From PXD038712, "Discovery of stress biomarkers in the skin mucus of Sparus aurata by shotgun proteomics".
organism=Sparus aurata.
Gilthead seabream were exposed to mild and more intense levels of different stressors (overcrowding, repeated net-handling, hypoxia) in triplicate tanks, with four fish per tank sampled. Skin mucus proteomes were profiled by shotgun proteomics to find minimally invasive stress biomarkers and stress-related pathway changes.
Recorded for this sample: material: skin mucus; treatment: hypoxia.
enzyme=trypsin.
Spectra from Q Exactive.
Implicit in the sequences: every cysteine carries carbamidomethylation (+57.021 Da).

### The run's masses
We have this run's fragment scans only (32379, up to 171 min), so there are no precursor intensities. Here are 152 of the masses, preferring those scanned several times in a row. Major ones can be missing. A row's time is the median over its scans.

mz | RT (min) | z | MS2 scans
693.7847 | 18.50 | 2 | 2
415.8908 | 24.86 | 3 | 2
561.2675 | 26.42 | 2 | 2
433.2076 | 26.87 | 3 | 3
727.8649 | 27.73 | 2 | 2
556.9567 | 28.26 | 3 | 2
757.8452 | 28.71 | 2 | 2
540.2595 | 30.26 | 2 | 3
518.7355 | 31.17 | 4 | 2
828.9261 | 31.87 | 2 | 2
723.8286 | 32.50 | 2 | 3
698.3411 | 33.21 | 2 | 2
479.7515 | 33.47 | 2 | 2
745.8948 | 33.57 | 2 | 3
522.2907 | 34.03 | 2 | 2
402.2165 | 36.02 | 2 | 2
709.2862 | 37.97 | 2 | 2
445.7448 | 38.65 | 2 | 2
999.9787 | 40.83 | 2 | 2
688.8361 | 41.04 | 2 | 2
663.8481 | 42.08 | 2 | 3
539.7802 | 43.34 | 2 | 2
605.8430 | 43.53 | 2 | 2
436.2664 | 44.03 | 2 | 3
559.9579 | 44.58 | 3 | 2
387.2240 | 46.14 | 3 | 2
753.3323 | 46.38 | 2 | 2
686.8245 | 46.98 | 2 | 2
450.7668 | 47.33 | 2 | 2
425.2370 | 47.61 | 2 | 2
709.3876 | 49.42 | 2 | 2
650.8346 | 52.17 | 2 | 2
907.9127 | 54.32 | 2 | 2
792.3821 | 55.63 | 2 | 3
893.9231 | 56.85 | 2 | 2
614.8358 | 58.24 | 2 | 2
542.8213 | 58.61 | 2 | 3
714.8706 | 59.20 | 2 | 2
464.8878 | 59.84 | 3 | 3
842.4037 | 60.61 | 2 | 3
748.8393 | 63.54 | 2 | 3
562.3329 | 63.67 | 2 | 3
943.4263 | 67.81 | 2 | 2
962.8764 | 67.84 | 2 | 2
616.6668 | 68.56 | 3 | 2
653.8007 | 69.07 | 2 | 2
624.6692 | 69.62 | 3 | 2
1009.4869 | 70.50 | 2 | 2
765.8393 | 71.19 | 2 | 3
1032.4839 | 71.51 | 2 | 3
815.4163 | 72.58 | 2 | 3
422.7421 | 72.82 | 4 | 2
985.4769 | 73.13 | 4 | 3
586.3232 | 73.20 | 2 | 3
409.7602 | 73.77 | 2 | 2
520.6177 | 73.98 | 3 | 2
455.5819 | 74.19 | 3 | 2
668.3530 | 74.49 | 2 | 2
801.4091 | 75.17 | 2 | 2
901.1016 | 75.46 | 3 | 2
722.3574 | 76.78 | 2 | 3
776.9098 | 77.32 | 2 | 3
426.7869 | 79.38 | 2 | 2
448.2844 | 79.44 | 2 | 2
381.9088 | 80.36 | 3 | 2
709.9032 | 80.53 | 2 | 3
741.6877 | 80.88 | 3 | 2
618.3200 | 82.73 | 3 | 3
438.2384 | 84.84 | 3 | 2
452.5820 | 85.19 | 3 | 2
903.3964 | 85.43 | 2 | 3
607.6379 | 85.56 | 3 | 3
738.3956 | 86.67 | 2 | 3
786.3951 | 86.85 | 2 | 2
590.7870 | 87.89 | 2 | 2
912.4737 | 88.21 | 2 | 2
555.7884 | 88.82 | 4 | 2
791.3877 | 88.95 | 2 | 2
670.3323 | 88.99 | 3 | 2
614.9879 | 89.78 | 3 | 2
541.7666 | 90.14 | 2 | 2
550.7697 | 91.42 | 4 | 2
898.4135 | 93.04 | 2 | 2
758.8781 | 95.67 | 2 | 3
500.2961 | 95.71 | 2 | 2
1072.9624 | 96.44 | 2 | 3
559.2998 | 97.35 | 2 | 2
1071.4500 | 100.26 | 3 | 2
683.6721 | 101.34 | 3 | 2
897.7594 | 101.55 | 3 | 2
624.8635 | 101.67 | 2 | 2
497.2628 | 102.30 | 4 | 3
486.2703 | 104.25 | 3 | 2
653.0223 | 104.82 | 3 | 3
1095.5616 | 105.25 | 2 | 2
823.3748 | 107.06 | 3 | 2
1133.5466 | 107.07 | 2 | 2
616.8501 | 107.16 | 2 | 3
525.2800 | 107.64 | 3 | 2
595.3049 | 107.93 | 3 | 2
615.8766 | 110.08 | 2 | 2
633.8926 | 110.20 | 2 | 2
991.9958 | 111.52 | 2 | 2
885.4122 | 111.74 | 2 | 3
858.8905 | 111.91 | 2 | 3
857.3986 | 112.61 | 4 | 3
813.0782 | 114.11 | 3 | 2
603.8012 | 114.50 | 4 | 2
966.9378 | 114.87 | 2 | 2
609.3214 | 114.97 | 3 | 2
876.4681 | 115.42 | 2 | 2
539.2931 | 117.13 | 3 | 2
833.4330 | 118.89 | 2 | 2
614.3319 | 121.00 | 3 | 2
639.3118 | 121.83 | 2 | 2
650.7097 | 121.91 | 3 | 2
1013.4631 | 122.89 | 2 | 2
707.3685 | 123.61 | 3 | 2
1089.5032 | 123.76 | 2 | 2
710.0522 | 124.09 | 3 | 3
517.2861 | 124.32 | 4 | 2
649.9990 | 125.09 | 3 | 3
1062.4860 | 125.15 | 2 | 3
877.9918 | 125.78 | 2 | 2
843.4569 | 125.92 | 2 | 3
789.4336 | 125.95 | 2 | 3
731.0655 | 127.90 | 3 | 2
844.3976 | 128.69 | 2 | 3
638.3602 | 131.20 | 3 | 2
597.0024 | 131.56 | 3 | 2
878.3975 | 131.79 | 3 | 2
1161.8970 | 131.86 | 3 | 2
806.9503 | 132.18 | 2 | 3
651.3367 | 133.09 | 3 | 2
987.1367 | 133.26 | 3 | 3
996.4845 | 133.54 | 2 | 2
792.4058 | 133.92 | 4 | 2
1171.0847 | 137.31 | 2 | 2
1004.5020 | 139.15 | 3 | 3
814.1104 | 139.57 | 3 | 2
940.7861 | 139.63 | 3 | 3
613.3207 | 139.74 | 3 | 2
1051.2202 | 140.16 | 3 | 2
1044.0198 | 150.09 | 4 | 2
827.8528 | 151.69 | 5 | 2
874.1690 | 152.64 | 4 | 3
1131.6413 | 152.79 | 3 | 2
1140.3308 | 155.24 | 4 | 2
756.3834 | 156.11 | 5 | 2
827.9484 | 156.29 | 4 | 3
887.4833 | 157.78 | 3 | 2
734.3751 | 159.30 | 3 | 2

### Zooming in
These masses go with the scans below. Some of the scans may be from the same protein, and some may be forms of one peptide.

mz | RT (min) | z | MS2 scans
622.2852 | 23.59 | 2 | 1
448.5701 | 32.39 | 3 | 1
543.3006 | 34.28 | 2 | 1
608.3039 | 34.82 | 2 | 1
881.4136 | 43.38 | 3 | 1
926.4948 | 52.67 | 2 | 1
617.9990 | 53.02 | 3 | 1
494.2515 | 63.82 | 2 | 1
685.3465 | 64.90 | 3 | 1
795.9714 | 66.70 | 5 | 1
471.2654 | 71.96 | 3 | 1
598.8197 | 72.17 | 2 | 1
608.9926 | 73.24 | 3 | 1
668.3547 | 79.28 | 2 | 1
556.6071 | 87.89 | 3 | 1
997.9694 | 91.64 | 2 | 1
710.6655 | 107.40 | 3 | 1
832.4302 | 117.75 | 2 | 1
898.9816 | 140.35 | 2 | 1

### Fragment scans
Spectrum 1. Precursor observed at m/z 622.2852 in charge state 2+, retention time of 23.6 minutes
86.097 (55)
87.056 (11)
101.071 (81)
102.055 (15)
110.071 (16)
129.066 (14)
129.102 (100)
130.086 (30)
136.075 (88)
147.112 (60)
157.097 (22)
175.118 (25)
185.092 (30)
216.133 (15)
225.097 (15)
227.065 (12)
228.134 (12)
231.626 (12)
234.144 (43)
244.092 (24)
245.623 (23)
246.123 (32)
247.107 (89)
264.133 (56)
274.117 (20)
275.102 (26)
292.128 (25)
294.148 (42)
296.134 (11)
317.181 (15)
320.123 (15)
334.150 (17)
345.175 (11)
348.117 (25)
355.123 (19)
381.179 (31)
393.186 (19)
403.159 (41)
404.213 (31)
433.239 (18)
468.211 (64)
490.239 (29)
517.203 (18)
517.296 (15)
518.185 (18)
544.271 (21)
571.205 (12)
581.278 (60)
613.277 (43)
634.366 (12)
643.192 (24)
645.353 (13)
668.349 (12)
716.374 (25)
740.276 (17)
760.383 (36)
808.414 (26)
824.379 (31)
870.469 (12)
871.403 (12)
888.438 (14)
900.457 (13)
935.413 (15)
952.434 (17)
Peptide matches:
  QYQDQLSSM[Oxidation]K	0.99
Interpreted peaks:
86.097 (55) imm. L/I
87.056 (11) ?
101.071 (81) a1+
102.055 (15) ?
110.071 (16) ?
129.066 (14) ?
129.102 (100) y1-H2O+
130.086 (30) y1-NH3+
136.075 (88) imm. Y
147.112 (60) y1+
157.097 (22) ?
175.118 (25) ?
185.092 (30) ?
216.133 (15) ?
225.097 (15) ?
227.065 (12) ?
228.134 (12) ?
231.626 (12) ?
234.144 (43) ?
244.092 (24) int(QD)
245.623 (23) ?
246.123 (32) ?
247.107 (89) ?
264.133 (56) a2+
274.117 (20) b2-H2O+
275.102 (26) b2-NH3+
292.128 (25) b2+
294.148 (42) y2+
296.134 (11) ?
317.181 (15) y3-CH4SO+
320.123 (15) ?
334.150 (17) ?
345.175 (11) ?
348.117 (25) ?
355.123 (19) ?
381.179 (31) y3+
393.186 (19) ?
403.159 (41) b3-NH3+
404.213 (31) y4-CH4SO+
433.239 (18) ?
468.211 (64) y4+
490.239 (29) ?
517.203 (18) b4-H2O+
517.296 (15) y5-CH4SO+
518.185 (18) b4-NH3+
544.271 (21) ?
571.205 (12) ?
581.278 (60) ?
613.277 (43) precursor-H2O++
634.366 (12) ?
643.192 (24) ?
645.353 (13) y6-CH4SO+
668.349 (12) ?
716.374 (25) ?
740.276 (17) ?
760.383 (36) y7-CH4SO+
808.414 (26) ?
824.379 (31) y7+
870.469 (12) ?
871.403 (12) ?
888.438 (14) y8-CH4SO+
900.457 (13) ?
935.413 (15) y8-NH3+
952.434 (17) y8+

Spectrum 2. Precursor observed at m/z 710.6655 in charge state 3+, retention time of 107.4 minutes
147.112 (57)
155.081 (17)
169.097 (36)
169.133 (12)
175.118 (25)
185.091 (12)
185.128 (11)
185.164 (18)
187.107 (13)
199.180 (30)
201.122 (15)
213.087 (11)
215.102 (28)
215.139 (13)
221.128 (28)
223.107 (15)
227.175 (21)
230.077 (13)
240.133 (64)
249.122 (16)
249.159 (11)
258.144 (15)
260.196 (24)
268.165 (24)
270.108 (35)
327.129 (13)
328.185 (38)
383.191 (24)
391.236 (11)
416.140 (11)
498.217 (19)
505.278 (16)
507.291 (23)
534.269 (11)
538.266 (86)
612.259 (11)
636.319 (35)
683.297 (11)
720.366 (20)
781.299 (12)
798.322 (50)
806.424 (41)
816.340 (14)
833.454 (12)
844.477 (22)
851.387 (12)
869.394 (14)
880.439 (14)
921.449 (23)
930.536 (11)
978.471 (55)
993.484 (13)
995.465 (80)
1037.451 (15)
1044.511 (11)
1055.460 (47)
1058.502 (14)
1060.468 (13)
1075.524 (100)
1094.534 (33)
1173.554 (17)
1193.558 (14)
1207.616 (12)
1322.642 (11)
Peptide matches:
  EKPAVDDNADPGDGLMNMLK	0.99
Interpreted peaks:
147.112 (57) y1+
155.081 (17) int(PG)
169.097 (36) b3-H2O++
169.133 (12) ?
175.118 (25) ?
185.091 (12) int(DP-CO)
185.128 (11) ?
185.164 (18) ?
187.107 (13) int(VD-CO)
199.180 (30) ?
201.122 (15) ?
213.087 (11) int(DP)
215.102 (28) int(VD)
215.139 (13) ?
221.128 (28) ?
223.107 (15) ?
227.175 (21) ?
230.077 (13) int(DN)
240.133 (64) b2-H2O+
249.122 (16) ?
249.159 (11) ?
258.144 (15) b2+
260.196 (24) y2+
268.165 (24) int(PAV)
270.108 (35) int(DPG)
327.129 (13) int(PGDG)
328.185 (38) ?
383.191 (24) int(PAVD)
391.236 (11) y3+
416.140 (11) int(DDNA)
498.217 (19) int(PAVDD)
505.278 (16) y4+
507.291 (23) b5-H2O+
534.269 (11) ?
538.266 (86) y10++
612.259 (11) int(PAVDDN)
636.319 (35) y5+
683.297 (11) ?
720.366 (20) ?
781.299 (12) ?
798.322 (50) ?
806.424 (41) y7+
816.340 (14) ?
833.454 (12) ?
844.477 (22) ?
851.387 (12) b8-H2O+
869.394 (14) b8+
880.439 (14) ?
921.449 (23) y8+
930.536 (11) ?
978.471 (55) y9+
993.484 (13) ?
995.465 (80) ?
1037.451 (15) b10-H2O+
1044.511 (11) ?
1055.460 (47) b10+
1058.502 (14) y10-NH3+
1060.468 (13) ?
1075.524 (100) y10+
1094.534 (33) ?
1173.554 (17) ?
1193.558 (14) ?
1207.616 (12) ?
1322.642 (11) ?

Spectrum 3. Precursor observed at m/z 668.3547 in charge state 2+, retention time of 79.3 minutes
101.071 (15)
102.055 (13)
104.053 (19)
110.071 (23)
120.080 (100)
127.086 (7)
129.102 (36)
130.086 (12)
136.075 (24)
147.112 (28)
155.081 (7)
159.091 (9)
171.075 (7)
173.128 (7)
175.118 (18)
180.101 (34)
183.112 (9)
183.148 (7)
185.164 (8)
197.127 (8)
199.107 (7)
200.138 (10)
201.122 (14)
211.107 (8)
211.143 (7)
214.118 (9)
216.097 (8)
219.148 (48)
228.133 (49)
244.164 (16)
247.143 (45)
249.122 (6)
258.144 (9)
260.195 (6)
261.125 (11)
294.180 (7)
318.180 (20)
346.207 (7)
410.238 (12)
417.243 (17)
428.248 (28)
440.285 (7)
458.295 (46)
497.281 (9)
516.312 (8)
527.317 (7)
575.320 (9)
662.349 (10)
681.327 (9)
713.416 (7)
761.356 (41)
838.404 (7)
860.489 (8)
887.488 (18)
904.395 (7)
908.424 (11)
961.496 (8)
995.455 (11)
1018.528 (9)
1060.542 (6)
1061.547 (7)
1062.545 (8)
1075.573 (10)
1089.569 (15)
Peptide matches:
  VFAMGNSLVAAQK	0.90
Interpreted peaks:
101.071 (15) imm. Q
102.055 (13) ?
104.053 (19) imm. M
110.071 (23) ?
120.080 (100) imm. F
127.086 (7) ?
129.102 (36) y1-H2O+
130.086 (12) y1-NH3+
136.075 (24) ?
147.112 (28) y1+
155.081 (7) ?
159.091 (9) ?
171.075 (7) ?
173.128 (7) ?
175.118 (18) ?
180.101 (34) ?
183.112 (9) ?
183.148 (7) ?
185.164 (8) ?
197.127 (8) ?
199.107 (7) ?
200.138 (10) ?
201.122 (14) ?
211.107 (8) ?
211.143 (7) ?
214.118 (9) ?
216.097 (8) ?
219.148 (48) a2+
228.133 (49) ?
244.164 (16) ?
247.143 (45) b2+
249.122 (6) ?
258.144 (9) y2-NH3+
260.195 (6) ?
261.125 (11) ?
294.180 (7) ?
318.180 (20) b3+
346.207 (7) y3+
410.238 (12) ?
417.243 (17) y4+
428.248 (28) ?
440.285 (7) ?
458.295 (46) ?
497.281 (9) ?
516.312 (8) y5+
527.317 (7) ?
575.320 (9) ?
662.349 (10) ?
681.327 (9) ?
713.416 (7) ?
761.356 (41) ?
838.404 (7) ?
860.489 (8) ?
887.488 (18) y9+
904.395 (7) ?
908.424 (11) ?
961.496 (8) ?
995.455 (11) ?
1018.528 (9) y10+
1060.542 (6) ?
1061.547 (7) b11+
1062.545 (8) b11+ iso1
1075.573 (10) ?
1089.569 (15) y11+

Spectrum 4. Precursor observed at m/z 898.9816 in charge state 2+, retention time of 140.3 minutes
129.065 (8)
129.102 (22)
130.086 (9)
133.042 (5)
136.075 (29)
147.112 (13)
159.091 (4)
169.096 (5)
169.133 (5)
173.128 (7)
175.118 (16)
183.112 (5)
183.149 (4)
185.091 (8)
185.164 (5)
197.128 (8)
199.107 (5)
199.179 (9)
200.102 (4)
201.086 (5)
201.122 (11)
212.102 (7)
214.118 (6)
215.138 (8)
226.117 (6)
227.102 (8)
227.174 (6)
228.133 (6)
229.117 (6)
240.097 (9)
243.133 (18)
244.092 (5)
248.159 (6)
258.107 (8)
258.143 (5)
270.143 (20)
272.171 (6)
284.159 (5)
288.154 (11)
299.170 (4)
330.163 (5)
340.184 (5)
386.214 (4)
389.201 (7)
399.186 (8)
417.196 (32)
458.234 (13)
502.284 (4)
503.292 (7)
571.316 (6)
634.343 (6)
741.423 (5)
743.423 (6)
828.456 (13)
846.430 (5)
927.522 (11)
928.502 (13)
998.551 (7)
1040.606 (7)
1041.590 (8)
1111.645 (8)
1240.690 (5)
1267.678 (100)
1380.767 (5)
Peptide matches:
  SSLEIPEINAMIINPR	0.98
Interpreted peaks:
129.065 (8) ?
129.102 (22) ?
130.086 (9) ?
133.042 (5) ?
136.075 (29) ?
147.112 (13) ?
159.091 (4) ?
169.096 (5) ?
169.133 (5) ?
173.128 (7) ?
175.118 (16) y1+
183.112 (5) ?
183.149 (4) ?
185.091 (8) ?
185.164 (5) ?
197.128 (8) ?
199.107 (5) ?
199.179 (9) ?
200.102 (4) ?
201.086 (5) ?
201.122 (11) ?
212.102 (7) ?
214.118 (6) ?
215.138 (8) ?
226.117 (6) ?
227.102 (8) ?
227.174 (6) ?
228.133 (6) ?
229.117 (6) ?
240.097 (9) ?
243.133 (18) ?
244.092 (5) ?
248.159 (6) ?
258.107 (8) ?
258.143 (5) ?
270.143 (20) b3-H2O+
272.171 (6) y2+
284.159 (5) ?
288.154 (11) b3+
299.170 (4) int(INA)
330.163 (5) int(SLE)
340.184 (5) int(EIP)
386.214 (4) y3+
389.201 (7) a4+
399.186 (8) b4-H2O+
417.196 (32) b4+
458.234 (13) ?
502.284 (4) ?
503.292 (7) ?
571.316 (6) ?
634.343 (6) y11++
741.423 (5) ?
743.423 (6) y6+
828.456 (13) ?
846.430 (5) ?
927.522 (11) ?
928.502 (13) y8+
998.551 (7) ?
1040.606 (7) ?
1041.590 (8) y9+
1111.645 (8) ?
1240.690 (5) ?
1267.678 (100) y11+
1380.767 (5) y12+

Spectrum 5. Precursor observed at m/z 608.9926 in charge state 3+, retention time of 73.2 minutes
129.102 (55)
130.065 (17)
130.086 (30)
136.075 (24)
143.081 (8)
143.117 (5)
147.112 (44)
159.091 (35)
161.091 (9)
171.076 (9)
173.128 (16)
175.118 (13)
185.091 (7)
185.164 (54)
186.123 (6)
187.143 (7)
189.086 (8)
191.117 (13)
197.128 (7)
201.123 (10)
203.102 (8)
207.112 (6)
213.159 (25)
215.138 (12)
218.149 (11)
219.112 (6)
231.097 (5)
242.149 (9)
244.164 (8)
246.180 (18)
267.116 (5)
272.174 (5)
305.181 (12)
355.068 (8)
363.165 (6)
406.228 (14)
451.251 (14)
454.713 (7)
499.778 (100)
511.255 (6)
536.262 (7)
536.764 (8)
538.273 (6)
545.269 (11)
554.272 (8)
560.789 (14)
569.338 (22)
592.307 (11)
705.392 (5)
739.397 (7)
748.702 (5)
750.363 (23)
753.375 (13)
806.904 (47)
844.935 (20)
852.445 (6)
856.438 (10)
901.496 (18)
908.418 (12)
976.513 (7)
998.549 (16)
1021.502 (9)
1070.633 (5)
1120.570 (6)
Peptide matches:
  LVLHRENEEIWTSAK	0.99
Interpreted peaks:
129.102 (55) y1-H2O+
130.065 (17) ?
130.086 (30) y1-NH3+
136.075 (24) ?
143.081 (8) ?
143.117 (5) ?
147.112 (44) y1+
159.091 (35) imm. W
161.091 (9) ?
171.076 (9) ?
173.128 (16) ?
175.118 (13) ?
185.091 (7) ?
185.164 (54) a2+
186.123 (6) ?
187.143 (7) ?
189.086 (8) ?
191.117 (13) ?
197.128 (7) ?
201.123 (10) y2-NH3+
203.102 (8) ?
207.112 (6) ?
213.159 (25) b2+
215.138 (12) ?
218.149 (11) y2+
219.112 (6) ?
231.097 (5) ?
242.149 (9) ?
244.164 (8) ?
246.180 (18) ?
267.116 (5) ?
272.174 (5) ?
305.181 (12) y3+
355.068 (8) ?
363.165 (6) ?
406.228 (14) y4+
451.251 (14) ?
454.713 (7) ?
499.778 (100) ?
511.255 (6) ?
536.262 (7) ?
536.764 (8) ?
538.273 (6) y13+++
545.269 (11) ?
554.272 (8) ?
560.789 (14) b9++
569.338 (22) ?
592.307 (11) y5+
705.392 (5) y6+
739.397 (7) ?
748.702 (5) ?
750.363 (23) y12++
753.375 (13) ?
806.904 (47) y13++
844.935 (20) ?
852.445 (6) ?
856.438 (10) y14++
901.496 (18) ?
908.418 (12) ?
976.513 (7) ?
998.549 (16) ?
1021.502 (9) ?
1070.633 (5) ?
1120.570 (6) b9+

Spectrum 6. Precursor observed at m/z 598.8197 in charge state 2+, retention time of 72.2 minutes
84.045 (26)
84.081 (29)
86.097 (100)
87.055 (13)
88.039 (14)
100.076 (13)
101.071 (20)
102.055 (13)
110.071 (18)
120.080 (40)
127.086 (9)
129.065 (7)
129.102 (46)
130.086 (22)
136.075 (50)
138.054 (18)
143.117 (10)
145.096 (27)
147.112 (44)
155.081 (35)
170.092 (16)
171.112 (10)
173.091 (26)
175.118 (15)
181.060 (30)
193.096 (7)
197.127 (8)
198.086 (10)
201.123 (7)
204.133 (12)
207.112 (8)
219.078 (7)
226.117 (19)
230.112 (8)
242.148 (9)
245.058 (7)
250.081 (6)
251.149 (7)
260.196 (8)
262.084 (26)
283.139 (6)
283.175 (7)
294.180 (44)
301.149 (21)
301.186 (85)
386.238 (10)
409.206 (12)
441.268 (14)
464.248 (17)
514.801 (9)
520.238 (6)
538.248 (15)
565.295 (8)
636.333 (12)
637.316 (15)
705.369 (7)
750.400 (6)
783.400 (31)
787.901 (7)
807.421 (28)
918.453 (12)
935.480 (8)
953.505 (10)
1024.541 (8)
Peptide matches:
  ATAGIFATYPGK	0.99
Interpreted peaks:
84.045 (26) ?
84.081 (29) imm. K-NH3
86.097 (100) imm. L/I
87.055 (13) ?
88.039 (14) ?
100.076 (13) ?
101.071 (20) int(AG-CO)
102.055 (13) ?
110.071 (18) ?
120.080 (40) imm. F
127.086 (9) ?
129.065 (7) int(AG)
129.102 (46) y1-H2O+
130.086 (22) y1-NH3+
136.075 (50) imm. Y
138.054 (18) ?
143.117 (10) int(GI-CO)
145.096 (27) a2+
147.112 (44) y1+
155.081 (35) b2-H2O+
170.092 (16) ?
171.112 (10) int(GI)
173.091 (26) b2+
175.118 (15) ?
181.060 (30) ?
193.096 (7) ?
197.127 (8) ?
198.086 (10) ?
201.123 (7) ?
204.133 (12) y2+
207.112 (8) ?
219.078 (7) ?
226.117 (19) b3-H2O+
230.112 (8) int(TAG)
242.148 (9) int(AGI)
245.058 (7) ?
250.081 (6) ?
251.149 (7) ?
260.196 (8) ?
262.084 (26) ?
283.139 (6) b4-H2O+
283.175 (7) y3-H2O+
294.180 (44) ?
301.149 (21) b4+
301.186 (85) y3+
386.238 (10) ?
409.206 (12) ?
441.268 (14) ?
464.248 (17) y4+
514.801 (9) ?
520.238 (6) ?
538.248 (15) ?
565.295 (8) y5+
636.333 (12) y6+
637.316 (15) ?
705.369 (7) ?
750.400 (6) ?
783.400 (31) y7+
787.901 (7) ?
807.421 (28) ?
918.453 (12) ?
935.480 (8) ?
953.505 (10) y9+
1024.541 (8) y10+
Likely co-fragmented peptide: NM[Oxidation]QGLVEDFK (2+), giving b2+ 262.084, y2+ 294.180, y3+ 409.206, y4+ 538.248, y5+ 637.316, y6+ 750.400, y7+ 807.421, y8+ 935.480

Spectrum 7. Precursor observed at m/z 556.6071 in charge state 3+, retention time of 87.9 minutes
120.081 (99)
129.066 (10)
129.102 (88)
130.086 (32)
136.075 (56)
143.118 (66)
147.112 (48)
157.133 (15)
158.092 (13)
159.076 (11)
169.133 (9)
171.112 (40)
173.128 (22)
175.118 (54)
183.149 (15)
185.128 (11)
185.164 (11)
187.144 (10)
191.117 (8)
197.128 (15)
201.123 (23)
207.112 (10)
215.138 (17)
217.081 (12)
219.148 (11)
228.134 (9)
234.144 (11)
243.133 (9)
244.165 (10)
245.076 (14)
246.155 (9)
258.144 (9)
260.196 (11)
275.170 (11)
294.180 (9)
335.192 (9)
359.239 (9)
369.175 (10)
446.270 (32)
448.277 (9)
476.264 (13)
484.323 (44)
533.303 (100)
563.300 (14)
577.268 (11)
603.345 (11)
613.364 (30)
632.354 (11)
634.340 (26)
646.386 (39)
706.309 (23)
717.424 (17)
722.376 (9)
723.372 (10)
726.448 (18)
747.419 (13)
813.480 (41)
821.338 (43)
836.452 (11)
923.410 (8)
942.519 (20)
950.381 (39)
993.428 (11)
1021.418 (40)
Peptide matches: no confident match
Seems to contain ions of: NQEHLATELADLTSK (3+), giving y1+ 147.112, y2+ 234.144, y3+ 335.192, y4+ 448.277, y5+ 563.300, y6+ 634.340, y7+ 747.419

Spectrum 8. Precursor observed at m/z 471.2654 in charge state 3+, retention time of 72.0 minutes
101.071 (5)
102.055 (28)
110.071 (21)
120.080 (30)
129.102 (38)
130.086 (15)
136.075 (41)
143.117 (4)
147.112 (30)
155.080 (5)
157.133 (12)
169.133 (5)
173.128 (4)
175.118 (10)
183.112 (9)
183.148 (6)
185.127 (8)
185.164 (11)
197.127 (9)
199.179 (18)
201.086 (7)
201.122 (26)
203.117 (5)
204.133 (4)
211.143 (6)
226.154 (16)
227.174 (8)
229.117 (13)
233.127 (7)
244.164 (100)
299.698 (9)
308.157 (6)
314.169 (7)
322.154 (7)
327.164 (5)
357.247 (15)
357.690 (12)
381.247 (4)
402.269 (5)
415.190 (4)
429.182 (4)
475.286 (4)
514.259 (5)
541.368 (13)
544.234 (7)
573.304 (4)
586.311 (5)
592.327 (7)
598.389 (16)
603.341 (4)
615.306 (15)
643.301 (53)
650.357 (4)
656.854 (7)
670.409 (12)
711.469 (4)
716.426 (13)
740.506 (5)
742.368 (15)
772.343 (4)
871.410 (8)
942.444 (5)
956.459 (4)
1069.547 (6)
Peptide matches:
  VEREEVEALLPK	0.99
Interpreted peaks:
101.071 (5) ?
102.055 (28) imm. E
110.071 (21) ?
120.080 (30) ?
129.102 (38) y1-H2O+
130.086 (15) y1-NH3+
136.075 (41) ?
143.117 (4) ?
147.112 (30) y1+
155.080 (5) ?
157.133 (12) int(AL-CO)
169.133 (5) ?
173.128 (4) ?
175.118 (10) ?
183.112 (9) ?
183.148 (6) int(LP-CO)
185.127 (8) int(AL)
185.164 (11) ?
197.127 (9) ?
199.179 (18) int(LL-CO)
201.086 (7) int(EA)
201.122 (26) a2+
203.117 (5) ?
204.133 (4) ?
211.143 (6) int(LP)
226.154 (16) y2-H2O+
227.174 (8) int(LL)
229.117 (13) b2+
233.127 (7) ?
244.164 (100) y2+
299.698 (9) ?
308.157 (6) ?
314.169 (7) int(EAL)
322.154 (7) b5++
327.164 (5) ?
357.247 (15) y3+
357.690 (12) ?
381.247 (4) ?
402.269 (5) ?
415.190 (4) int(ERE)
429.182 (4) ?
475.286 (4) ?
514.259 (5) b4+
541.368 (13) y5+
544.234 (7) int(EREE)
573.304 (4) ?
586.311 (5) ?
592.327 (7) ?
598.389 (16) ?
603.341 (4) ?
615.306 (15) a5+
643.301 (53) b5+
650.357 (4) ?
656.854 (7) y11++
670.409 (12) y6+
711.469 (4) ?
716.426 (13) ?
740.506 (5) ?
742.368 (15) b6+
772.343 (4) ?
871.410 (8) b7+
942.444 (5) b8+
956.459 (4) ?
1069.547 (6) ?

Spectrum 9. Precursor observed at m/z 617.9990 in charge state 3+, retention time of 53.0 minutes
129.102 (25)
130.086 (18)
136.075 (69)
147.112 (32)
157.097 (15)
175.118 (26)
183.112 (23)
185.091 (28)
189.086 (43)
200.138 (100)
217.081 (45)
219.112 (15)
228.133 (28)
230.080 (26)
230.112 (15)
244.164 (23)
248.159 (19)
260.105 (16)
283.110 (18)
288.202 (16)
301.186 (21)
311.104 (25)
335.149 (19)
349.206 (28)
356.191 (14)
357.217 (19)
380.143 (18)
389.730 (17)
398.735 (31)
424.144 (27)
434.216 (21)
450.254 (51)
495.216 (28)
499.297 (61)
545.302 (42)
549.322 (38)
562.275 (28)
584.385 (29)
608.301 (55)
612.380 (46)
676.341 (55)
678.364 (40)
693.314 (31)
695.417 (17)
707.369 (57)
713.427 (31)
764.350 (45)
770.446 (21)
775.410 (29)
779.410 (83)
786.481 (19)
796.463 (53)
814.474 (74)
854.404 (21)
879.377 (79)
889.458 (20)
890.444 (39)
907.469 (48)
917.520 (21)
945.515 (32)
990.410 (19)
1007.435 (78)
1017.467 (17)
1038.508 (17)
Peptide matches:
  LRTQITTMQTEVTTTK	0.99
Interpreted peaks:
129.102 (25) y1-H2O+
130.086 (18) y1-NH3+
136.075 (69) ?
147.112 (32) y1+
157.097 (15) ?
175.118 (26) ?
183.112 (23) ?
185.091 (28) ?
189.086 (43) ?
200.138 (100) ?
217.081 (45) ?
219.112 (15) ?
228.133 (28) ?
230.080 (26) ?
230.112 (15) ?
244.164 (23) ?
248.159 (19) y2+
260.105 (16) ?
283.110 (18) ?
288.202 (16) ?
301.186 (21) ?
311.104 (25) ?
335.149 (19) ?
349.206 (28) y3+
356.191 (14) ?
357.217 (19) b6++
380.143 (18) ?
389.730 (17) ?
398.735 (31) b7-H2O++
424.144 (27) ?
434.216 (21) ?
450.254 (51) y4+
495.216 (28) ?
499.297 (61) b4+
545.302 (42) ?
549.322 (38) y5+
562.275 (28) ?
584.385 (29) a5+
608.301 (55) ?
612.380 (46) b5+
676.341 (55) ?
678.364 (40) y6+
693.314 (31) ?
695.417 (17) b6-H2O+
707.369 (57) ?
713.427 (31) b6+
764.350 (45) ?
770.446 (21) ?
775.410 (29) ?
779.410 (83) y7+
786.481 (19) a7+
796.463 (53) b7-H2O+
814.474 (74) b7+
854.404 (21) ?
879.377 (79) ?
889.458 (20) y8-H2O+
890.444 (39) y8-NH3+
907.469 (48) y8+
917.520 (21) a8+
945.515 (32) b8+
990.410 (19) ?
1007.435 (78) ?
1017.467 (17) ?
1038.508 (17) y9+
Likely co-fragmented peptide: NLQDAMQVCR (2+), giving y1+ 175.118, b2+ 228.133, y2+ 335.149, b3+ 356.191, y3+ 434.216, y4+ 562.275, y5+ 693.314, y6+ 764.350, y7+ 879.377, y8+ 1007.435

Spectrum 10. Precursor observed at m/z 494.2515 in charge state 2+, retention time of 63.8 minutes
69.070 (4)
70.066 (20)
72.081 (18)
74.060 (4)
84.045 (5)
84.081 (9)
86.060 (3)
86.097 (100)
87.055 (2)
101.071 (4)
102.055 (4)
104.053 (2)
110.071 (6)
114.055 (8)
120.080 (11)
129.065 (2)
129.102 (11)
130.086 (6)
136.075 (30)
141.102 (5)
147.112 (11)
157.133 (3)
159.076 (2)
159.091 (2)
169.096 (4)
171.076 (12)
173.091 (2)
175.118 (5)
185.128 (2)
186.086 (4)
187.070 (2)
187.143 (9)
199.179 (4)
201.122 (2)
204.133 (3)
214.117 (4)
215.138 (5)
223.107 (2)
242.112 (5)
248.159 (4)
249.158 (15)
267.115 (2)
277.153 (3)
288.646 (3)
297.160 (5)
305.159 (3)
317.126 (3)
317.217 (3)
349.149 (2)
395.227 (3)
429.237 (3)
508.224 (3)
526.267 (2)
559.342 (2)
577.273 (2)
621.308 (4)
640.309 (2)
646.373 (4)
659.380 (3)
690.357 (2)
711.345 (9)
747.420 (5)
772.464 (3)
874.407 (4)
Peptide matches:
  IYANMFTK	0.99
Interpreted peaks:
69.070 (4) ?
70.066 (20) ?
72.081 (18) ?
74.060 (4) imm. T
84.045 (5) ?
84.081 (9) imm. K-NH3
86.060 (3) ?
86.097 (100) imm. L/I
87.055 (2) imm. N
101.071 (4) ?
102.055 (4) ?
104.053 (2) imm. M
110.071 (6) ?
114.055 (8) ?
120.080 (11) imm. F
129.065 (2) ?
129.102 (11) y1-H2O+
130.086 (6) y1-NH3+
136.075 (30) imm. Y
141.102 (5) ?
147.112 (11) y1+
157.133 (3) ?
159.076 (2) ?
159.091 (2) ?
169.096 (4) ?
171.076 (12) ?
173.091 (2) ?
175.118 (5) ?
185.128 (2) ?
186.086 (4) int(AN)
187.070 (2) ?
187.143 (9) ?
199.179 (4) ?
201.122 (2) ?
204.133 (3) ?
214.117 (4) ?
215.138 (5) ?
223.107 (2) ?
242.112 (5) ?
248.159 (4) y2+
249.158 (15) a2+
267.115 (2) ?
277.153 (3) b2+
288.646 (3) ?
297.160 (5) ?
305.159 (3) ?
317.126 (3) int(ANM)
317.217 (3) ?
349.149 (2) int(YAN)
395.227 (3) y3+
429.237 (3) ?
508.224 (3) ?
526.267 (2) y4+
559.342 (2) ?
577.273 (2) ?
621.308 (4) ?
640.309 (2) y5+
646.373 (4) ?
659.380 (3) ?
690.357 (2) ?
711.345 (9) y6+
747.420 (5) ?
772.464 (3) ?
874.407 (4) y7+

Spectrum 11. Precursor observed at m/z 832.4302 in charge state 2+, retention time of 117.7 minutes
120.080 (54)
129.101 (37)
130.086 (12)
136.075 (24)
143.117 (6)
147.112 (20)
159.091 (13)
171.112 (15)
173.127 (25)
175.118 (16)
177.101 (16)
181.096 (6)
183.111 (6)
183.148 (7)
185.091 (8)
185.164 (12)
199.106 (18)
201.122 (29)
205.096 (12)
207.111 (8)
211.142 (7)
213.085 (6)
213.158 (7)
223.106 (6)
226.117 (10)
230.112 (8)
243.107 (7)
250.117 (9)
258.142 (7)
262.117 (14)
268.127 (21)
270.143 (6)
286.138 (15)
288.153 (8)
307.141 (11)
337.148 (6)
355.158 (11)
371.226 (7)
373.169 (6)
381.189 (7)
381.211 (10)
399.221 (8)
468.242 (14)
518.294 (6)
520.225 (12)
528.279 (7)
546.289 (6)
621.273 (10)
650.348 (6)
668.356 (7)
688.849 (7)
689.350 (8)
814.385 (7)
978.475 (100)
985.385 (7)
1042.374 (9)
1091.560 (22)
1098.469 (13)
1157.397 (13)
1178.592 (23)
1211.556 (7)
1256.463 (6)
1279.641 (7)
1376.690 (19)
Peptide matches:
  SLSPTSIFPLTGCQR	0.99
Interpreted peaks:
120.080 (54) imm. F
129.101 (37) ?
130.086 (12) ?
136.075 (24) ?
143.117 (6) ?
147.112 (20) ?
159.091 (13) ?
171.112 (15) int(PT-CO)
173.127 (25) a2+
175.118 (16) y1+
177.101 (16) ?
181.096 (6) int(PT-H2O)
183.111 (6) b2-H2O+
183.148 (7) int(PL-CO)
185.091 (8) int(SP)
185.164 (12) ?
199.106 (18) int(PT)
201.122 (29) b2+
205.096 (12) ?
207.111 (8) ?
211.142 (7) int(PL)
213.085 (6) ?
213.158 (7) ?
223.106 (6) ?
226.117 (10) ?
230.112 (8) ?
243.107 (7) ?
250.117 (9) ?
258.142 (7) ?
262.117 (14) ?
268.127 (21) int(SPT-H2O)
270.143 (6) b3-H2O+
286.138 (15) int(SPT)
288.153 (8) b3+
307.141 (11) ?
337.148 (6) ?
355.158 (11) ?
371.226 (7) ?
373.169 (6) int(SPTS)
381.189 (7) ?
381.211 (10) ?
399.221 (8) int(LSPT)
468.242 (14) b5-H2O+
518.294 (6) ?
520.225 (12) y4+
528.279 (7) ?
546.289 (6) y9++
621.273 (10) y5+
650.348 (6) ?
668.356 (7) b7-H2O+
688.849 (7) y12++
689.350 (8) y12++ iso1
814.385 (7) y7-NH3+
978.475 (100) y8+
985.385 (7) ?
1042.374 (9) ?
1091.560 (22) y9+
1098.469 (13) ?
1157.397 (13) ?
1178.592 (23) y10+
1211.556 (7) ?
1256.463 (6) ?
1279.641 (7) y11+
1376.690 (19) y12+

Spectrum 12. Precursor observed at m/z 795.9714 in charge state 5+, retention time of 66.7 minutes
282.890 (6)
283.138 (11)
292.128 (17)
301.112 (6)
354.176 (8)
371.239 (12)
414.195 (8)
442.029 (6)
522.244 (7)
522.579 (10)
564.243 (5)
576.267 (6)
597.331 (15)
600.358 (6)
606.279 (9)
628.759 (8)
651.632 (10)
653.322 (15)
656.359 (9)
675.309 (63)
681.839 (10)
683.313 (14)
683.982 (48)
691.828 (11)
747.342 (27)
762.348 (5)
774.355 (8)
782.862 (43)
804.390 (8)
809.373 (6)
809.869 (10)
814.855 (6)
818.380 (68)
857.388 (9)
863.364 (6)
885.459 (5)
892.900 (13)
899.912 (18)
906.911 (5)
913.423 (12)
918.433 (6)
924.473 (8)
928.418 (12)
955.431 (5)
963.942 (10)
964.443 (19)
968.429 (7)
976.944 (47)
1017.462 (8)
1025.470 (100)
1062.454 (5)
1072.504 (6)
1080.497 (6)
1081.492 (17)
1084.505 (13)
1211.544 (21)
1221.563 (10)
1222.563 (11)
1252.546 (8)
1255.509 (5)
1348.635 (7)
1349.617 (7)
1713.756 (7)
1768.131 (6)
Peptide matches:
  GGGEIPHHQPSNPGQAAYQPPAASQNYHCEPTPEPVR	0.99
Interpreted peaks:
282.890 (6) ?
283.138 (11) int(PGQ)
292.128 (17) int(YQ)
301.112 (6) b4+
354.176 (8) int(PGQA)
371.239 (12) y3+
414.195 (8) b5+
442.029 (6) ?
522.244 (7) b16+++
522.579 (10) b16+++ iso1
564.243 (5) ?
576.267 (6) ?
597.331 (15) y5+
600.358 (6) ?
606.279 (9) b12++
628.759 (8) ?
651.632 (10) y17+++
653.322 (15) ?
656.359 (9) ?
675.309 (63) b20+++
681.839 (10) ?
683.313 (14) b14++
683.982 (48) y18+++
691.828 (11) ?
747.342 (27) b15++
762.348 (5) ?
774.355 (8) b16-NH3++
782.862 (43) b16++
804.390 (8) ?
809.373 (6) b17-H2O++
809.869 (10) b17-NH3++
814.855 (6) ?
818.380 (68) b17++
857.388 (9) y14++
863.364 (6) ?
885.459 (5) ?
892.900 (13) y15++
899.912 (18) b18++
906.911 (5) ?
913.423 (12) b9+
918.433 (6) ?
924.473 (8) y8+
928.418 (12) y16++
955.431 (5) b19-NH3++
963.942 (10) b19++
964.443 (19) b19++ iso1
968.429 (7) y17-NH3++
976.944 (47) y17++
1017.462 (8) ?
1025.470 (100) y18++
1062.454 (5) ?
1072.504 (6) ?
1080.497 (6) ?
1081.492 (17) ?
1084.505 (13) y9+
1211.544 (21) b12+
1221.563 (10) y10+
1222.563 (11) y10+ iso1
1252.546 (8) ?
1255.509 (5) ?
1348.635 (7) ?
1349.617 (7) ?
1713.756 (7) y14+
1768.131 (6) ?

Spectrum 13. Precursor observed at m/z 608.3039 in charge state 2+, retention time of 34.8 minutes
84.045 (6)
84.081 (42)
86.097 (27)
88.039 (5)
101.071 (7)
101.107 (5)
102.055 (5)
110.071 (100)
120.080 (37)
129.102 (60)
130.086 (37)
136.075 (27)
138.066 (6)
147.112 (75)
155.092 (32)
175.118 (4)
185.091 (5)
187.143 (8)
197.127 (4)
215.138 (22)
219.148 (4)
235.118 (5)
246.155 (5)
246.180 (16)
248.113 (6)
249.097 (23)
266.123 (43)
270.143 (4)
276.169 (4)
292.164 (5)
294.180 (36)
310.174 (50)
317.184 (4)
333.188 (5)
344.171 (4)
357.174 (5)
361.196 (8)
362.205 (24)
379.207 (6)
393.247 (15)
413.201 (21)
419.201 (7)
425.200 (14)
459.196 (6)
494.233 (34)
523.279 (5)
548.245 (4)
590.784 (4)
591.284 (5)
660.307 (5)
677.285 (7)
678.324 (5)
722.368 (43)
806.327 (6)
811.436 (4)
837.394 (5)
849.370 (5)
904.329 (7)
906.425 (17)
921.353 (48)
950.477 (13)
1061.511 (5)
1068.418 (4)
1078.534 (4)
Peptide matches:
  HQLDPSIDYK	0.99
Interpreted peaks:
84.045 (6) imm. Q-NH3
84.081 (42) imm. K-NH3
86.097 (27) imm. L/I
88.039 (5) imm. D
101.071 (7) imm. Q
101.107 (5) imm. K
102.055 (5) ?
110.071 (100) imm. H
120.080 (37) ?
129.102 (60) y1-H2O+
130.086 (37) y1-NH3+
136.075 (27) imm. Y
138.066 (6) ?
147.112 (75) y1+
155.092 (32) ?
175.118 (4) ?
185.091 (5) int(PS)
187.143 (8) ?
197.127 (4) ?
215.138 (22) ?
219.148 (4) ?
235.118 (5) ?
246.155 (5) ?
246.180 (16) ?
248.113 (6) b2-H2O+
249.097 (23) b2-NH3+
266.123 (43) b2+
270.143 (4) ?
276.169 (4) ?
292.164 (5) y2-H2O+
294.180 (36) ?
310.174 (50) y2+
317.184 (4) ?
333.188 (5) ?
344.171 (4) ?
357.174 (5) int(QLD)
361.196 (8) b3-H2O+
362.205 (24) ?
379.207 (6) b3+
393.247 (15) ?
413.201 (21) int(LDPS)
419.201 (7) y7++
425.200 (14) y3+
459.196 (6) ?
494.233 (34) b4+
523.279 (5) ?
548.245 (4) ?
590.784 (4) ?
591.284 (5) b5+
660.307 (5) b6-H2O+
677.285 (7) ?
678.324 (5) ?
722.368 (43) y6+
806.327 (6) ?
811.436 (4) ?
837.394 (5) y7+
849.370 (5) ?
904.329 (7) ?
906.425 (17) b8+
921.353 (48) ?
950.477 (13) y8+
1061.511 (5) y9-NH3+
1068.418 (4) ?
1078.534 (4) y9+
Likely co-fragmented peptide: RFDEEEDFK (2+), giving y2+ 294.180, b4+ 548.245, b5+ 677.285, b6+ 806.327, b7+ 921.353, b8+ 1068.418

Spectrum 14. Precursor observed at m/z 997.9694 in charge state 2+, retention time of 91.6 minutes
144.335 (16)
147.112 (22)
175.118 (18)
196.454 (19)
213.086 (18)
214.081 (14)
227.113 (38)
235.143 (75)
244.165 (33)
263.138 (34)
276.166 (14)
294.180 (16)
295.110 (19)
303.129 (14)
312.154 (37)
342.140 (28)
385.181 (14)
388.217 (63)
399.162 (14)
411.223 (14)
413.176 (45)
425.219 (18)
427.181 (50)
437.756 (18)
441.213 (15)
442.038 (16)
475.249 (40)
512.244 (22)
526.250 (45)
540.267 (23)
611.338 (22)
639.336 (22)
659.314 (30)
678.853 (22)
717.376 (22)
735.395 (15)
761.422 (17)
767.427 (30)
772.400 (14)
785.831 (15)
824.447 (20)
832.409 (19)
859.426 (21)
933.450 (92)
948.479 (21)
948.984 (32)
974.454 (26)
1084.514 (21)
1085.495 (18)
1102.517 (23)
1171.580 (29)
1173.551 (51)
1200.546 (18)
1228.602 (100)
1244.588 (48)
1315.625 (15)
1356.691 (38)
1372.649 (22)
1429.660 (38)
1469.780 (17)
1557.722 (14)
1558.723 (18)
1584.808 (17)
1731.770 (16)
Peptide matches: not identified
Seems to contain ions of: VPDVDIKGPEIDIESPSGK (2+), giving y1+ 147.112, b3+ 312.154, y4+ 388.217, b4+ 411.223, y5+ 475.249, b5+ 526.250, b6+ 639.336, y7+ 717.376, b7+ 767.427, b8+ 824.447, y8+ 832.409, y11+ 1171.580, y12+ 1228.602, y14+ 1469.780, y15+ 1584.808

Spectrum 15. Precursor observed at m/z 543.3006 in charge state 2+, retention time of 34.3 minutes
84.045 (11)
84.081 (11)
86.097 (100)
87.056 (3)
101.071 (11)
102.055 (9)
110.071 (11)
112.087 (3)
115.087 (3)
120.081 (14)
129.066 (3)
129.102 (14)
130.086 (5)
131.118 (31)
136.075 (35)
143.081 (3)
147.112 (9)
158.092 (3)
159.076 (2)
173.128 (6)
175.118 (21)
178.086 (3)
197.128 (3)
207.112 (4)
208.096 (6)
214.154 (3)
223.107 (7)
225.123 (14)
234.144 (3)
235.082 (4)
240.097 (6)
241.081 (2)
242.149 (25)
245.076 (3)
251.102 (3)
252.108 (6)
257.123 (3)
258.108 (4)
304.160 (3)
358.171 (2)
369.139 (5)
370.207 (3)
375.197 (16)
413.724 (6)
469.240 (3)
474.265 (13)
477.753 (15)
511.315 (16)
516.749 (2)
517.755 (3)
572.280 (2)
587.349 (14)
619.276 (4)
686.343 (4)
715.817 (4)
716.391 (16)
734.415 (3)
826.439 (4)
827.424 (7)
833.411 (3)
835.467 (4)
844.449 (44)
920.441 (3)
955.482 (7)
Peptide matches:
  LQQELVAER	0.99
Interpreted peaks:
84.045 (11) imm. E-H2O
84.081 (11) ?
86.097 (100) imm. L/I
87.056 (3) ?
101.071 (11) imm. Q
102.055 (9) imm. E
110.071 (11) ?
112.087 (3) imm. R-NH3
115.087 (3) ?
120.081 (14) ?
129.066 (3) ?
129.102 (14) ?
130.086 (5) ?
131.118 (31) ?
136.075 (35) ?
143.081 (3) ?
147.112 (9) ?
158.092 (3) y1-NH3+
159.076 (2) ?
173.128 (6) ?
175.118 (21) y1+
178.086 (3) ?
197.128 (3) ?
207.112 (4) ?
208.096 (6) ?
214.154 (3) a2+
223.107 (7) ?
225.123 (14) b2-NH3+
234.144 (3) ?
235.082 (4) ?
240.097 (6) int(QE-H2O)
241.081 (2) ?
242.149 (25) b2+
245.076 (3) ?
251.102 (3) ?
252.108 (6) ?
257.123 (3) int(QQ)
258.108 (4) int(QE)
304.160 (3) y2+
358.171 (2) y3-NH3+
369.139 (5) ?
370.207 (3) b3+
375.197 (16) y3+
413.724 (6) y7-H2O++
469.240 (3) ?
474.265 (13) y4+
477.753 (15) y8-H2O++
511.315 (16) ?
516.749 (2) ?
517.755 (3) ?
572.280 (2) ?
587.349 (14) y5+
619.276 (4) ?
686.343 (4) ?
715.817 (4) ?
716.391 (16) y6+
734.415 (3) ?
826.439 (4) y7-H2O+
827.424 (7) y7-NH3+
833.411 (3) ?
835.467 (4) ?
844.449 (44) y7+
920.441 (3) ?
955.482 (7) y8-NH3+

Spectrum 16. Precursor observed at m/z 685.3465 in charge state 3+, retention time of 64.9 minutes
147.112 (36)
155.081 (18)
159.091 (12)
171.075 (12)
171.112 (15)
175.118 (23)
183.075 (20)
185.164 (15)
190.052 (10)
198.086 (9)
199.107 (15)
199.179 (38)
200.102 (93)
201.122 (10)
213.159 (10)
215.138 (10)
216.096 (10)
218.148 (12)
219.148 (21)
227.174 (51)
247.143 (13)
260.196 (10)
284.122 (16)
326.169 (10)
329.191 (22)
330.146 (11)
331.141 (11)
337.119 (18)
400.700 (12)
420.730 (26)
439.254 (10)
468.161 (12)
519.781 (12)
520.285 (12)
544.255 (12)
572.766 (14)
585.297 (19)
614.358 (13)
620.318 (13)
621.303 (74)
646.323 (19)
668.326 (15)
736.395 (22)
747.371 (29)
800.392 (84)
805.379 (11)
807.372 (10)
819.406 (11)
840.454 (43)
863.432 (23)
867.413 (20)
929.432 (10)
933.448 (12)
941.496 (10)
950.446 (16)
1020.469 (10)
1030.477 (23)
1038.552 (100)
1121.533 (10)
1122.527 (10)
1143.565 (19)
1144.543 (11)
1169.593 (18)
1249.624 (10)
Peptide matches:
  TRVNYTQLAAMHASYAEK	0.60
  other	0.40
Interpreted peaks:
147.112 (36) y1+
155.081 (18) ?
159.091 (12) ?
171.075 (12) ?
171.112 (15) ?
175.118 (23) ?
183.075 (20) ?
185.164 (15) ?
190.052 (10) ?
198.086 (9) ?
199.107 (15) ?
199.179 (38) ?
200.102 (93) ?
201.122 (10) ?
213.159 (10) ?
215.138 (10) ?
216.096 (10) ?
218.148 (12) ?
219.148 (21) ?
227.174 (51) ?
247.143 (13) ?
260.196 (10) ?
284.122 (16) ?
326.169 (10) ?
329.191 (22) ?
330.146 (11) ?
331.141 (11) ?
337.119 (18) ?
400.700 (12) ?
420.730 (26) ?
439.254 (10) ?
468.161 (12) ?
519.781 (12) ?
520.285 (12) ?
544.255 (12) ?
572.766 (14) ?
585.297 (19) ?
614.358 (13) ?
620.318 (13) ?
621.303 (74) ?
646.323 (19) ?
668.326 (15) y6+
736.395 (22) ?
747.371 (29) ?
800.392 (84) ?
805.379 (11) y7+
807.372 (10) ?
819.406 (11) ?
840.454 (43) ?
863.432 (23) b7+
867.413 (20) ?
929.432 (10) ?
933.448 (12) ?
941.496 (10) ?
950.446 (16) ?
1020.469 (10) ?
1030.477 (23) ?
1038.552 (100) ?
1121.533 (10) ?
1122.527 (10) ?
1143.565 (19) ?
1144.543 (11) ?
1169.593 (18) ?
1249.624 (10) b11+

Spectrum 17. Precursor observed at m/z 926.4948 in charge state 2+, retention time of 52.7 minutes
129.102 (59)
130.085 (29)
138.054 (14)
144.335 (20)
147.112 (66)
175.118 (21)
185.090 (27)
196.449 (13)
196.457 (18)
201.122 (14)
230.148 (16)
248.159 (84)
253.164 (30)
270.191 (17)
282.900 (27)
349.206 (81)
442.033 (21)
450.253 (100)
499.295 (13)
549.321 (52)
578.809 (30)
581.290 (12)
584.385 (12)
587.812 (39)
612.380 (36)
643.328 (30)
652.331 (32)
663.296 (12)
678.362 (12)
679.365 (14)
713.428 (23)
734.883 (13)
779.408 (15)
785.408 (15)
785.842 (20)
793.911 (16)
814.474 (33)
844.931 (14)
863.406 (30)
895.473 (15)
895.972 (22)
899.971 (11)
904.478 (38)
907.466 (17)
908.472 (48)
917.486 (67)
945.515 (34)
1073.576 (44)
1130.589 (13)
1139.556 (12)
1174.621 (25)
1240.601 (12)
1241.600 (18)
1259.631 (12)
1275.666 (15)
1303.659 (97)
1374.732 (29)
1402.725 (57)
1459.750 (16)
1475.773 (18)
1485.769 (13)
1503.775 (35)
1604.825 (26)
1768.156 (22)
The same neutral mass as scan 9, in a different charge state and at about the same time. The peaks in common include that scan's y1+, y2+, y3+, y4+, y5+, y6+, y7+ and y8+.
Peptide matches:
  LRTQITTMQTEVTTTK	0.99
Interpreted peaks:
129.102 (59) y1-H2O+
130.085 (29) y1-NH3+
138.054 (14) ?
144.335 (20) ?
147.112 (66) y1+
175.118 (21) ?
185.090 (27) ?
196.449 (13) ?
196.457 (18) ?
201.122 (14) int(VT)
230.148 (16) y2-H2O+
248.159 (84) y2+
253.164 (30) b2-NH3+
270.191 (17) b2+
282.900 (27) ?
349.206 (81) y3+
442.033 (21) ?
450.253 (100) y4+
499.295 (13) b4+
549.321 (52) y5+
578.809 (30) b10-H2O++
581.290 (12) ?
584.385 (12) a5+
587.812 (39) b10++
612.380 (36) b5+
643.328 (30) b11-H2O++
652.331 (32) b11++
663.296 (12) ?
678.362 (12) y6+
679.365 (14) ?
713.428 (23) b6+
734.883 (13) ?
779.408 (15) y7+
785.408 (15) ?
785.842 (20) ?
793.911 (16) b14-H2O++
814.474 (33) b7+
844.931 (14) b15-NH3++
863.406 (30) ?
895.473 (15) ?
895.972 (22) ?
899.971 (11) ?
904.478 (38) ?
907.466 (17) y8+
908.472 (48) ?
917.486 (67) precursor-H2O++
945.515 (34) b8+
1073.576 (44) b9+
1130.589 (13) ?
1139.556 (12) y10+
1174.621 (25) b10+
1240.601 (12) y11+
1241.600 (18) y11+ iso1
1259.631 (12) ?
1275.666 (15) a11+
1303.659 (97) b11+
1374.732 (29) a12+
1402.725 (57) b12+
1459.750 (16) ?
1475.773 (18) a13+
1485.769 (13) b13-H2O+
1503.775 (35) b13+
1604.825 (26) b14+
1768.156 (22) ?

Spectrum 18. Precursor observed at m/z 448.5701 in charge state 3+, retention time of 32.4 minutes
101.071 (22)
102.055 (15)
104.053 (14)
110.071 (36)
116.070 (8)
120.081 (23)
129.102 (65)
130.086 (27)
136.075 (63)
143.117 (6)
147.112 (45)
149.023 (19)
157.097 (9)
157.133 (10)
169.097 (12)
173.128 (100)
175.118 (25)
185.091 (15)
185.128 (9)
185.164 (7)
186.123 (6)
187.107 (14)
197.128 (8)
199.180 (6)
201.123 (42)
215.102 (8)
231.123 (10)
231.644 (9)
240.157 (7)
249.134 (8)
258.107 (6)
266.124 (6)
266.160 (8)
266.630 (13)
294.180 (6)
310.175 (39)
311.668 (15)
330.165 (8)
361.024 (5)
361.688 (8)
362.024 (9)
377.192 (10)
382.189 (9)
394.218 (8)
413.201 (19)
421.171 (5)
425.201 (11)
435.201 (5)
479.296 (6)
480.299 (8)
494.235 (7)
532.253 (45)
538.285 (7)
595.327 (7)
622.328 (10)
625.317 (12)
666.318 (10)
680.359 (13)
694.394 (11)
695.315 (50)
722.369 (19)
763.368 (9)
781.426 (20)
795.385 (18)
Compared with scan 13, this peptide measures about 128.10 Da heavier. Shared peaks include that scan's y1+, y2+, y3+ and y6+. Shifted by that mass: that scan's b2+ to 394.218 (b3+ here), b4+ to 622.328 (b5+ here).
Peptide matches:
  KHQLDPSIDYK	0.99
Interpreted peaks:
101.071 (22) imm. Q
102.055 (15) ?
104.053 (14) ?
110.071 (36) imm. H
116.070 (8) ?
120.081 (23) ?
129.102 (65) y1-H2O+
130.086 (27) y1-NH3+
136.075 (63) imm. Y
143.117 (6) ?
147.112 (45) y1+
149.023 (19) ?
157.097 (9) ?
157.133 (10) ?
169.097 (12) ?
173.128 (100) ?
175.118 (25) ?
185.091 (15) ?
185.128 (9) ?
185.164 (7) ?
186.123 (6) ?
187.107 (14) ?
197.128 (8) ?
199.180 (6) ?
201.123 (42) ?
215.102 (8) ?
231.123 (10) ?
231.644 (9) ?
240.157 (7) ?
249.134 (8) b2-NH3+
258.107 (6) ?
266.124 (6) ?
266.160 (8) b2+
266.630 (13) ?
294.180 (6) ?
310.175 (39) y2+
311.668 (15) b5++
330.165 (8) ?
361.024 (5) ?
361.688 (8) y6++
362.024 (9) ?
377.192 (10) b3-NH3+
382.189 (9) ?
394.218 (8) b3+
413.201 (19) int(LDPS)
421.171 (5) ?
425.201 (11) y3+
435.201 (5) ?
479.296 (6) ?
480.299 (8) ?
494.235 (7) int(HQLD)
532.253 (45) ?
538.285 (7) y4+
595.327 (7) ?
622.328 (10) b5+
625.317 (12) y5+
666.318 (10) ?
680.359 (13) ?
694.394 (11) ?
695.315 (50) ?
722.369 (19) y6+
763.368 (9) ?
781.426 (20) ?
795.385 (18) ?

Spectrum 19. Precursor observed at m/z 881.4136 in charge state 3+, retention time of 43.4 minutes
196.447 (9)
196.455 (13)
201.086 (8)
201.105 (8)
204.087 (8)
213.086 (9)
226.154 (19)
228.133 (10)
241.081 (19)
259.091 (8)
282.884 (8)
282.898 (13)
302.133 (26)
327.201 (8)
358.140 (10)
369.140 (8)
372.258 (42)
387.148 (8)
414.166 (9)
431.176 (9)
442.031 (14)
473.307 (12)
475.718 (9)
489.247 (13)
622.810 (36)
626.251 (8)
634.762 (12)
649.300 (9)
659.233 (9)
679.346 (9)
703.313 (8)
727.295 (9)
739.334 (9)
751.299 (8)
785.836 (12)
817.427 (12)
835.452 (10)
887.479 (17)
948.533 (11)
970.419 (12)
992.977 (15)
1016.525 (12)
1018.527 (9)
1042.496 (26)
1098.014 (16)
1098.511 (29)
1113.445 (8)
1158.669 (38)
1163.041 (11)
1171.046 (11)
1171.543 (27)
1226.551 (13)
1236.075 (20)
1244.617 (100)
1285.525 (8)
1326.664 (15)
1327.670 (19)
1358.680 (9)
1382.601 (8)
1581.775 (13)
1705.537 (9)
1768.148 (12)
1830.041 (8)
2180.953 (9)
Peptide matches:
  TAEEQTSEGQHSIPMEGEDITPKK	0.90
Interpreted peaks:
196.447 (9) ?
196.455 (13) ?
201.086 (8) ?
201.105 (8) ?
204.087 (8) ?
213.086 (9) ?
226.154 (19) ?
228.133 (10) ?
241.081 (19) ?
259.091 (8) ?
282.884 (8) ?
282.898 (13) ?
302.133 (26) b3+
327.201 (8) int(TPK)
358.140 (10) int(PME)
369.140 (8) int(EEQ-H2O)
372.258 (42) y3+
387.148 (8) int(EEQ)
414.166 (9) ?
431.176 (9) b4+
442.031 (14) ?
473.307 (12) y4+
475.718 (9) ?
489.247 (13) ?
622.810 (36) y11++
626.251 (8) ?
634.762 (12) ?
649.300 (9) ?
659.233 (9) int(PMEGED)
679.346 (9) y12++
703.313 (8) ?
727.295 (9) ?
739.334 (9) b14-H2O++
751.299 (8) ?
785.836 (12) ?
817.427 (12) ?
835.452 (10) ?
887.479 (17) y8+
948.533 (11) ?
970.419 (12) ?
992.977 (15) ?
1016.525 (12) y9+
1018.527 (9) ?
1042.496 (26) y19++
1098.014 (16) y20-NH3++
1098.511 (29) y20-NH3++ iso1
1113.445 (8) ?
1158.669 (38) ?
1163.041 (11) ?
1171.046 (11) y21++
1171.543 (27) y21++ iso1
1226.551 (13) ?
1236.075 (20) ?
1244.617 (100) y11+
1285.525 (8) b12+
1326.664 (15) ?
1327.670 (19) ?
1358.680 (9) ?
1382.601 (8) ?
1581.775 (13) y14+
1705.537 (9) ?
1768.148 (12) ?
1830.041 (8) ?
2180.953 (9) ?

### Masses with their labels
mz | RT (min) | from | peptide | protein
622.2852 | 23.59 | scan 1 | QYQDQLSSM[Oxidation]K | pof1b
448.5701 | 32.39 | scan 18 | KHQLDPSIDYK | pof1b
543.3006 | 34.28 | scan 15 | LQQELVAER | TPM1
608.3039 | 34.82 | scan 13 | HQLDPSIDYK | pof1b
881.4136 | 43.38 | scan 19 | TAEEQTSEGQHSIPMEGEDITPKK | FKBP4
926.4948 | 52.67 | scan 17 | LRTQITTMQTEVTTTK | pof1b
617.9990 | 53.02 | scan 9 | LRTQITTMQTEVTTTK | pof1b
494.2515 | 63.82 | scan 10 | IYANMFTK | FKBP4
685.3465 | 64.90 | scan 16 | TRVNYTQLAAMHASYAEK (uncertain) | Glutathione peroxidase (K9US36), if the peptide is right
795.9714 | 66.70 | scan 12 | GGGEIPHHQPSNPGQAAYQPPAASQNYHCEPTPEPVR | LASP1
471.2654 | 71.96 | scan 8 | VEREEVEALLPK | pof1b
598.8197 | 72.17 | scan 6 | ATAGIFATYPGK | Aquaporin-3 (T1T009)
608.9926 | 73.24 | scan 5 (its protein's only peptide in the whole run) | LVLHRENEEIWTSAK | Lectin-like (A0A671XZN5) (rests on one peptide)
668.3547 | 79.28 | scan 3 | VFAMGNSLVAAQK | Complement C3-like (A0A671YR33)
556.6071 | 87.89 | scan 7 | unknown | -
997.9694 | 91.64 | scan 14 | unknown | -
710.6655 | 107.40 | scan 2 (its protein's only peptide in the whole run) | EKPAVDDNADPGDGLMNMLK | CACYBP (rests on one peptide)
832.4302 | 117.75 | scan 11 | SLSPTSIFPLTGCQR | THOC6
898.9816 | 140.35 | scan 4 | SSLEIPEINAMIINPR | THOC6

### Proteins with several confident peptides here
- Scans 1, 8, 9, 13, 17 and 18: 5 peptides of POF1B helix-loop-helix domain-containing protein (pof1b, A0A671VT07). These scans cover residues 35-57, 212-221 and 231-246 of its 348 residues.
- Scans 4 and 11: 2 peptides of THO complex 6 (THOC6, A0A671WC01). These scans cover residues 106-121 and 232-246 of its 323 residues.
- Scans 10 and 19: 2 peptides of peptidylprolyl isomerase (FKBP4, A0A671VQE1). These scans cover residues 6-29 and 410-417 of its 455 residues.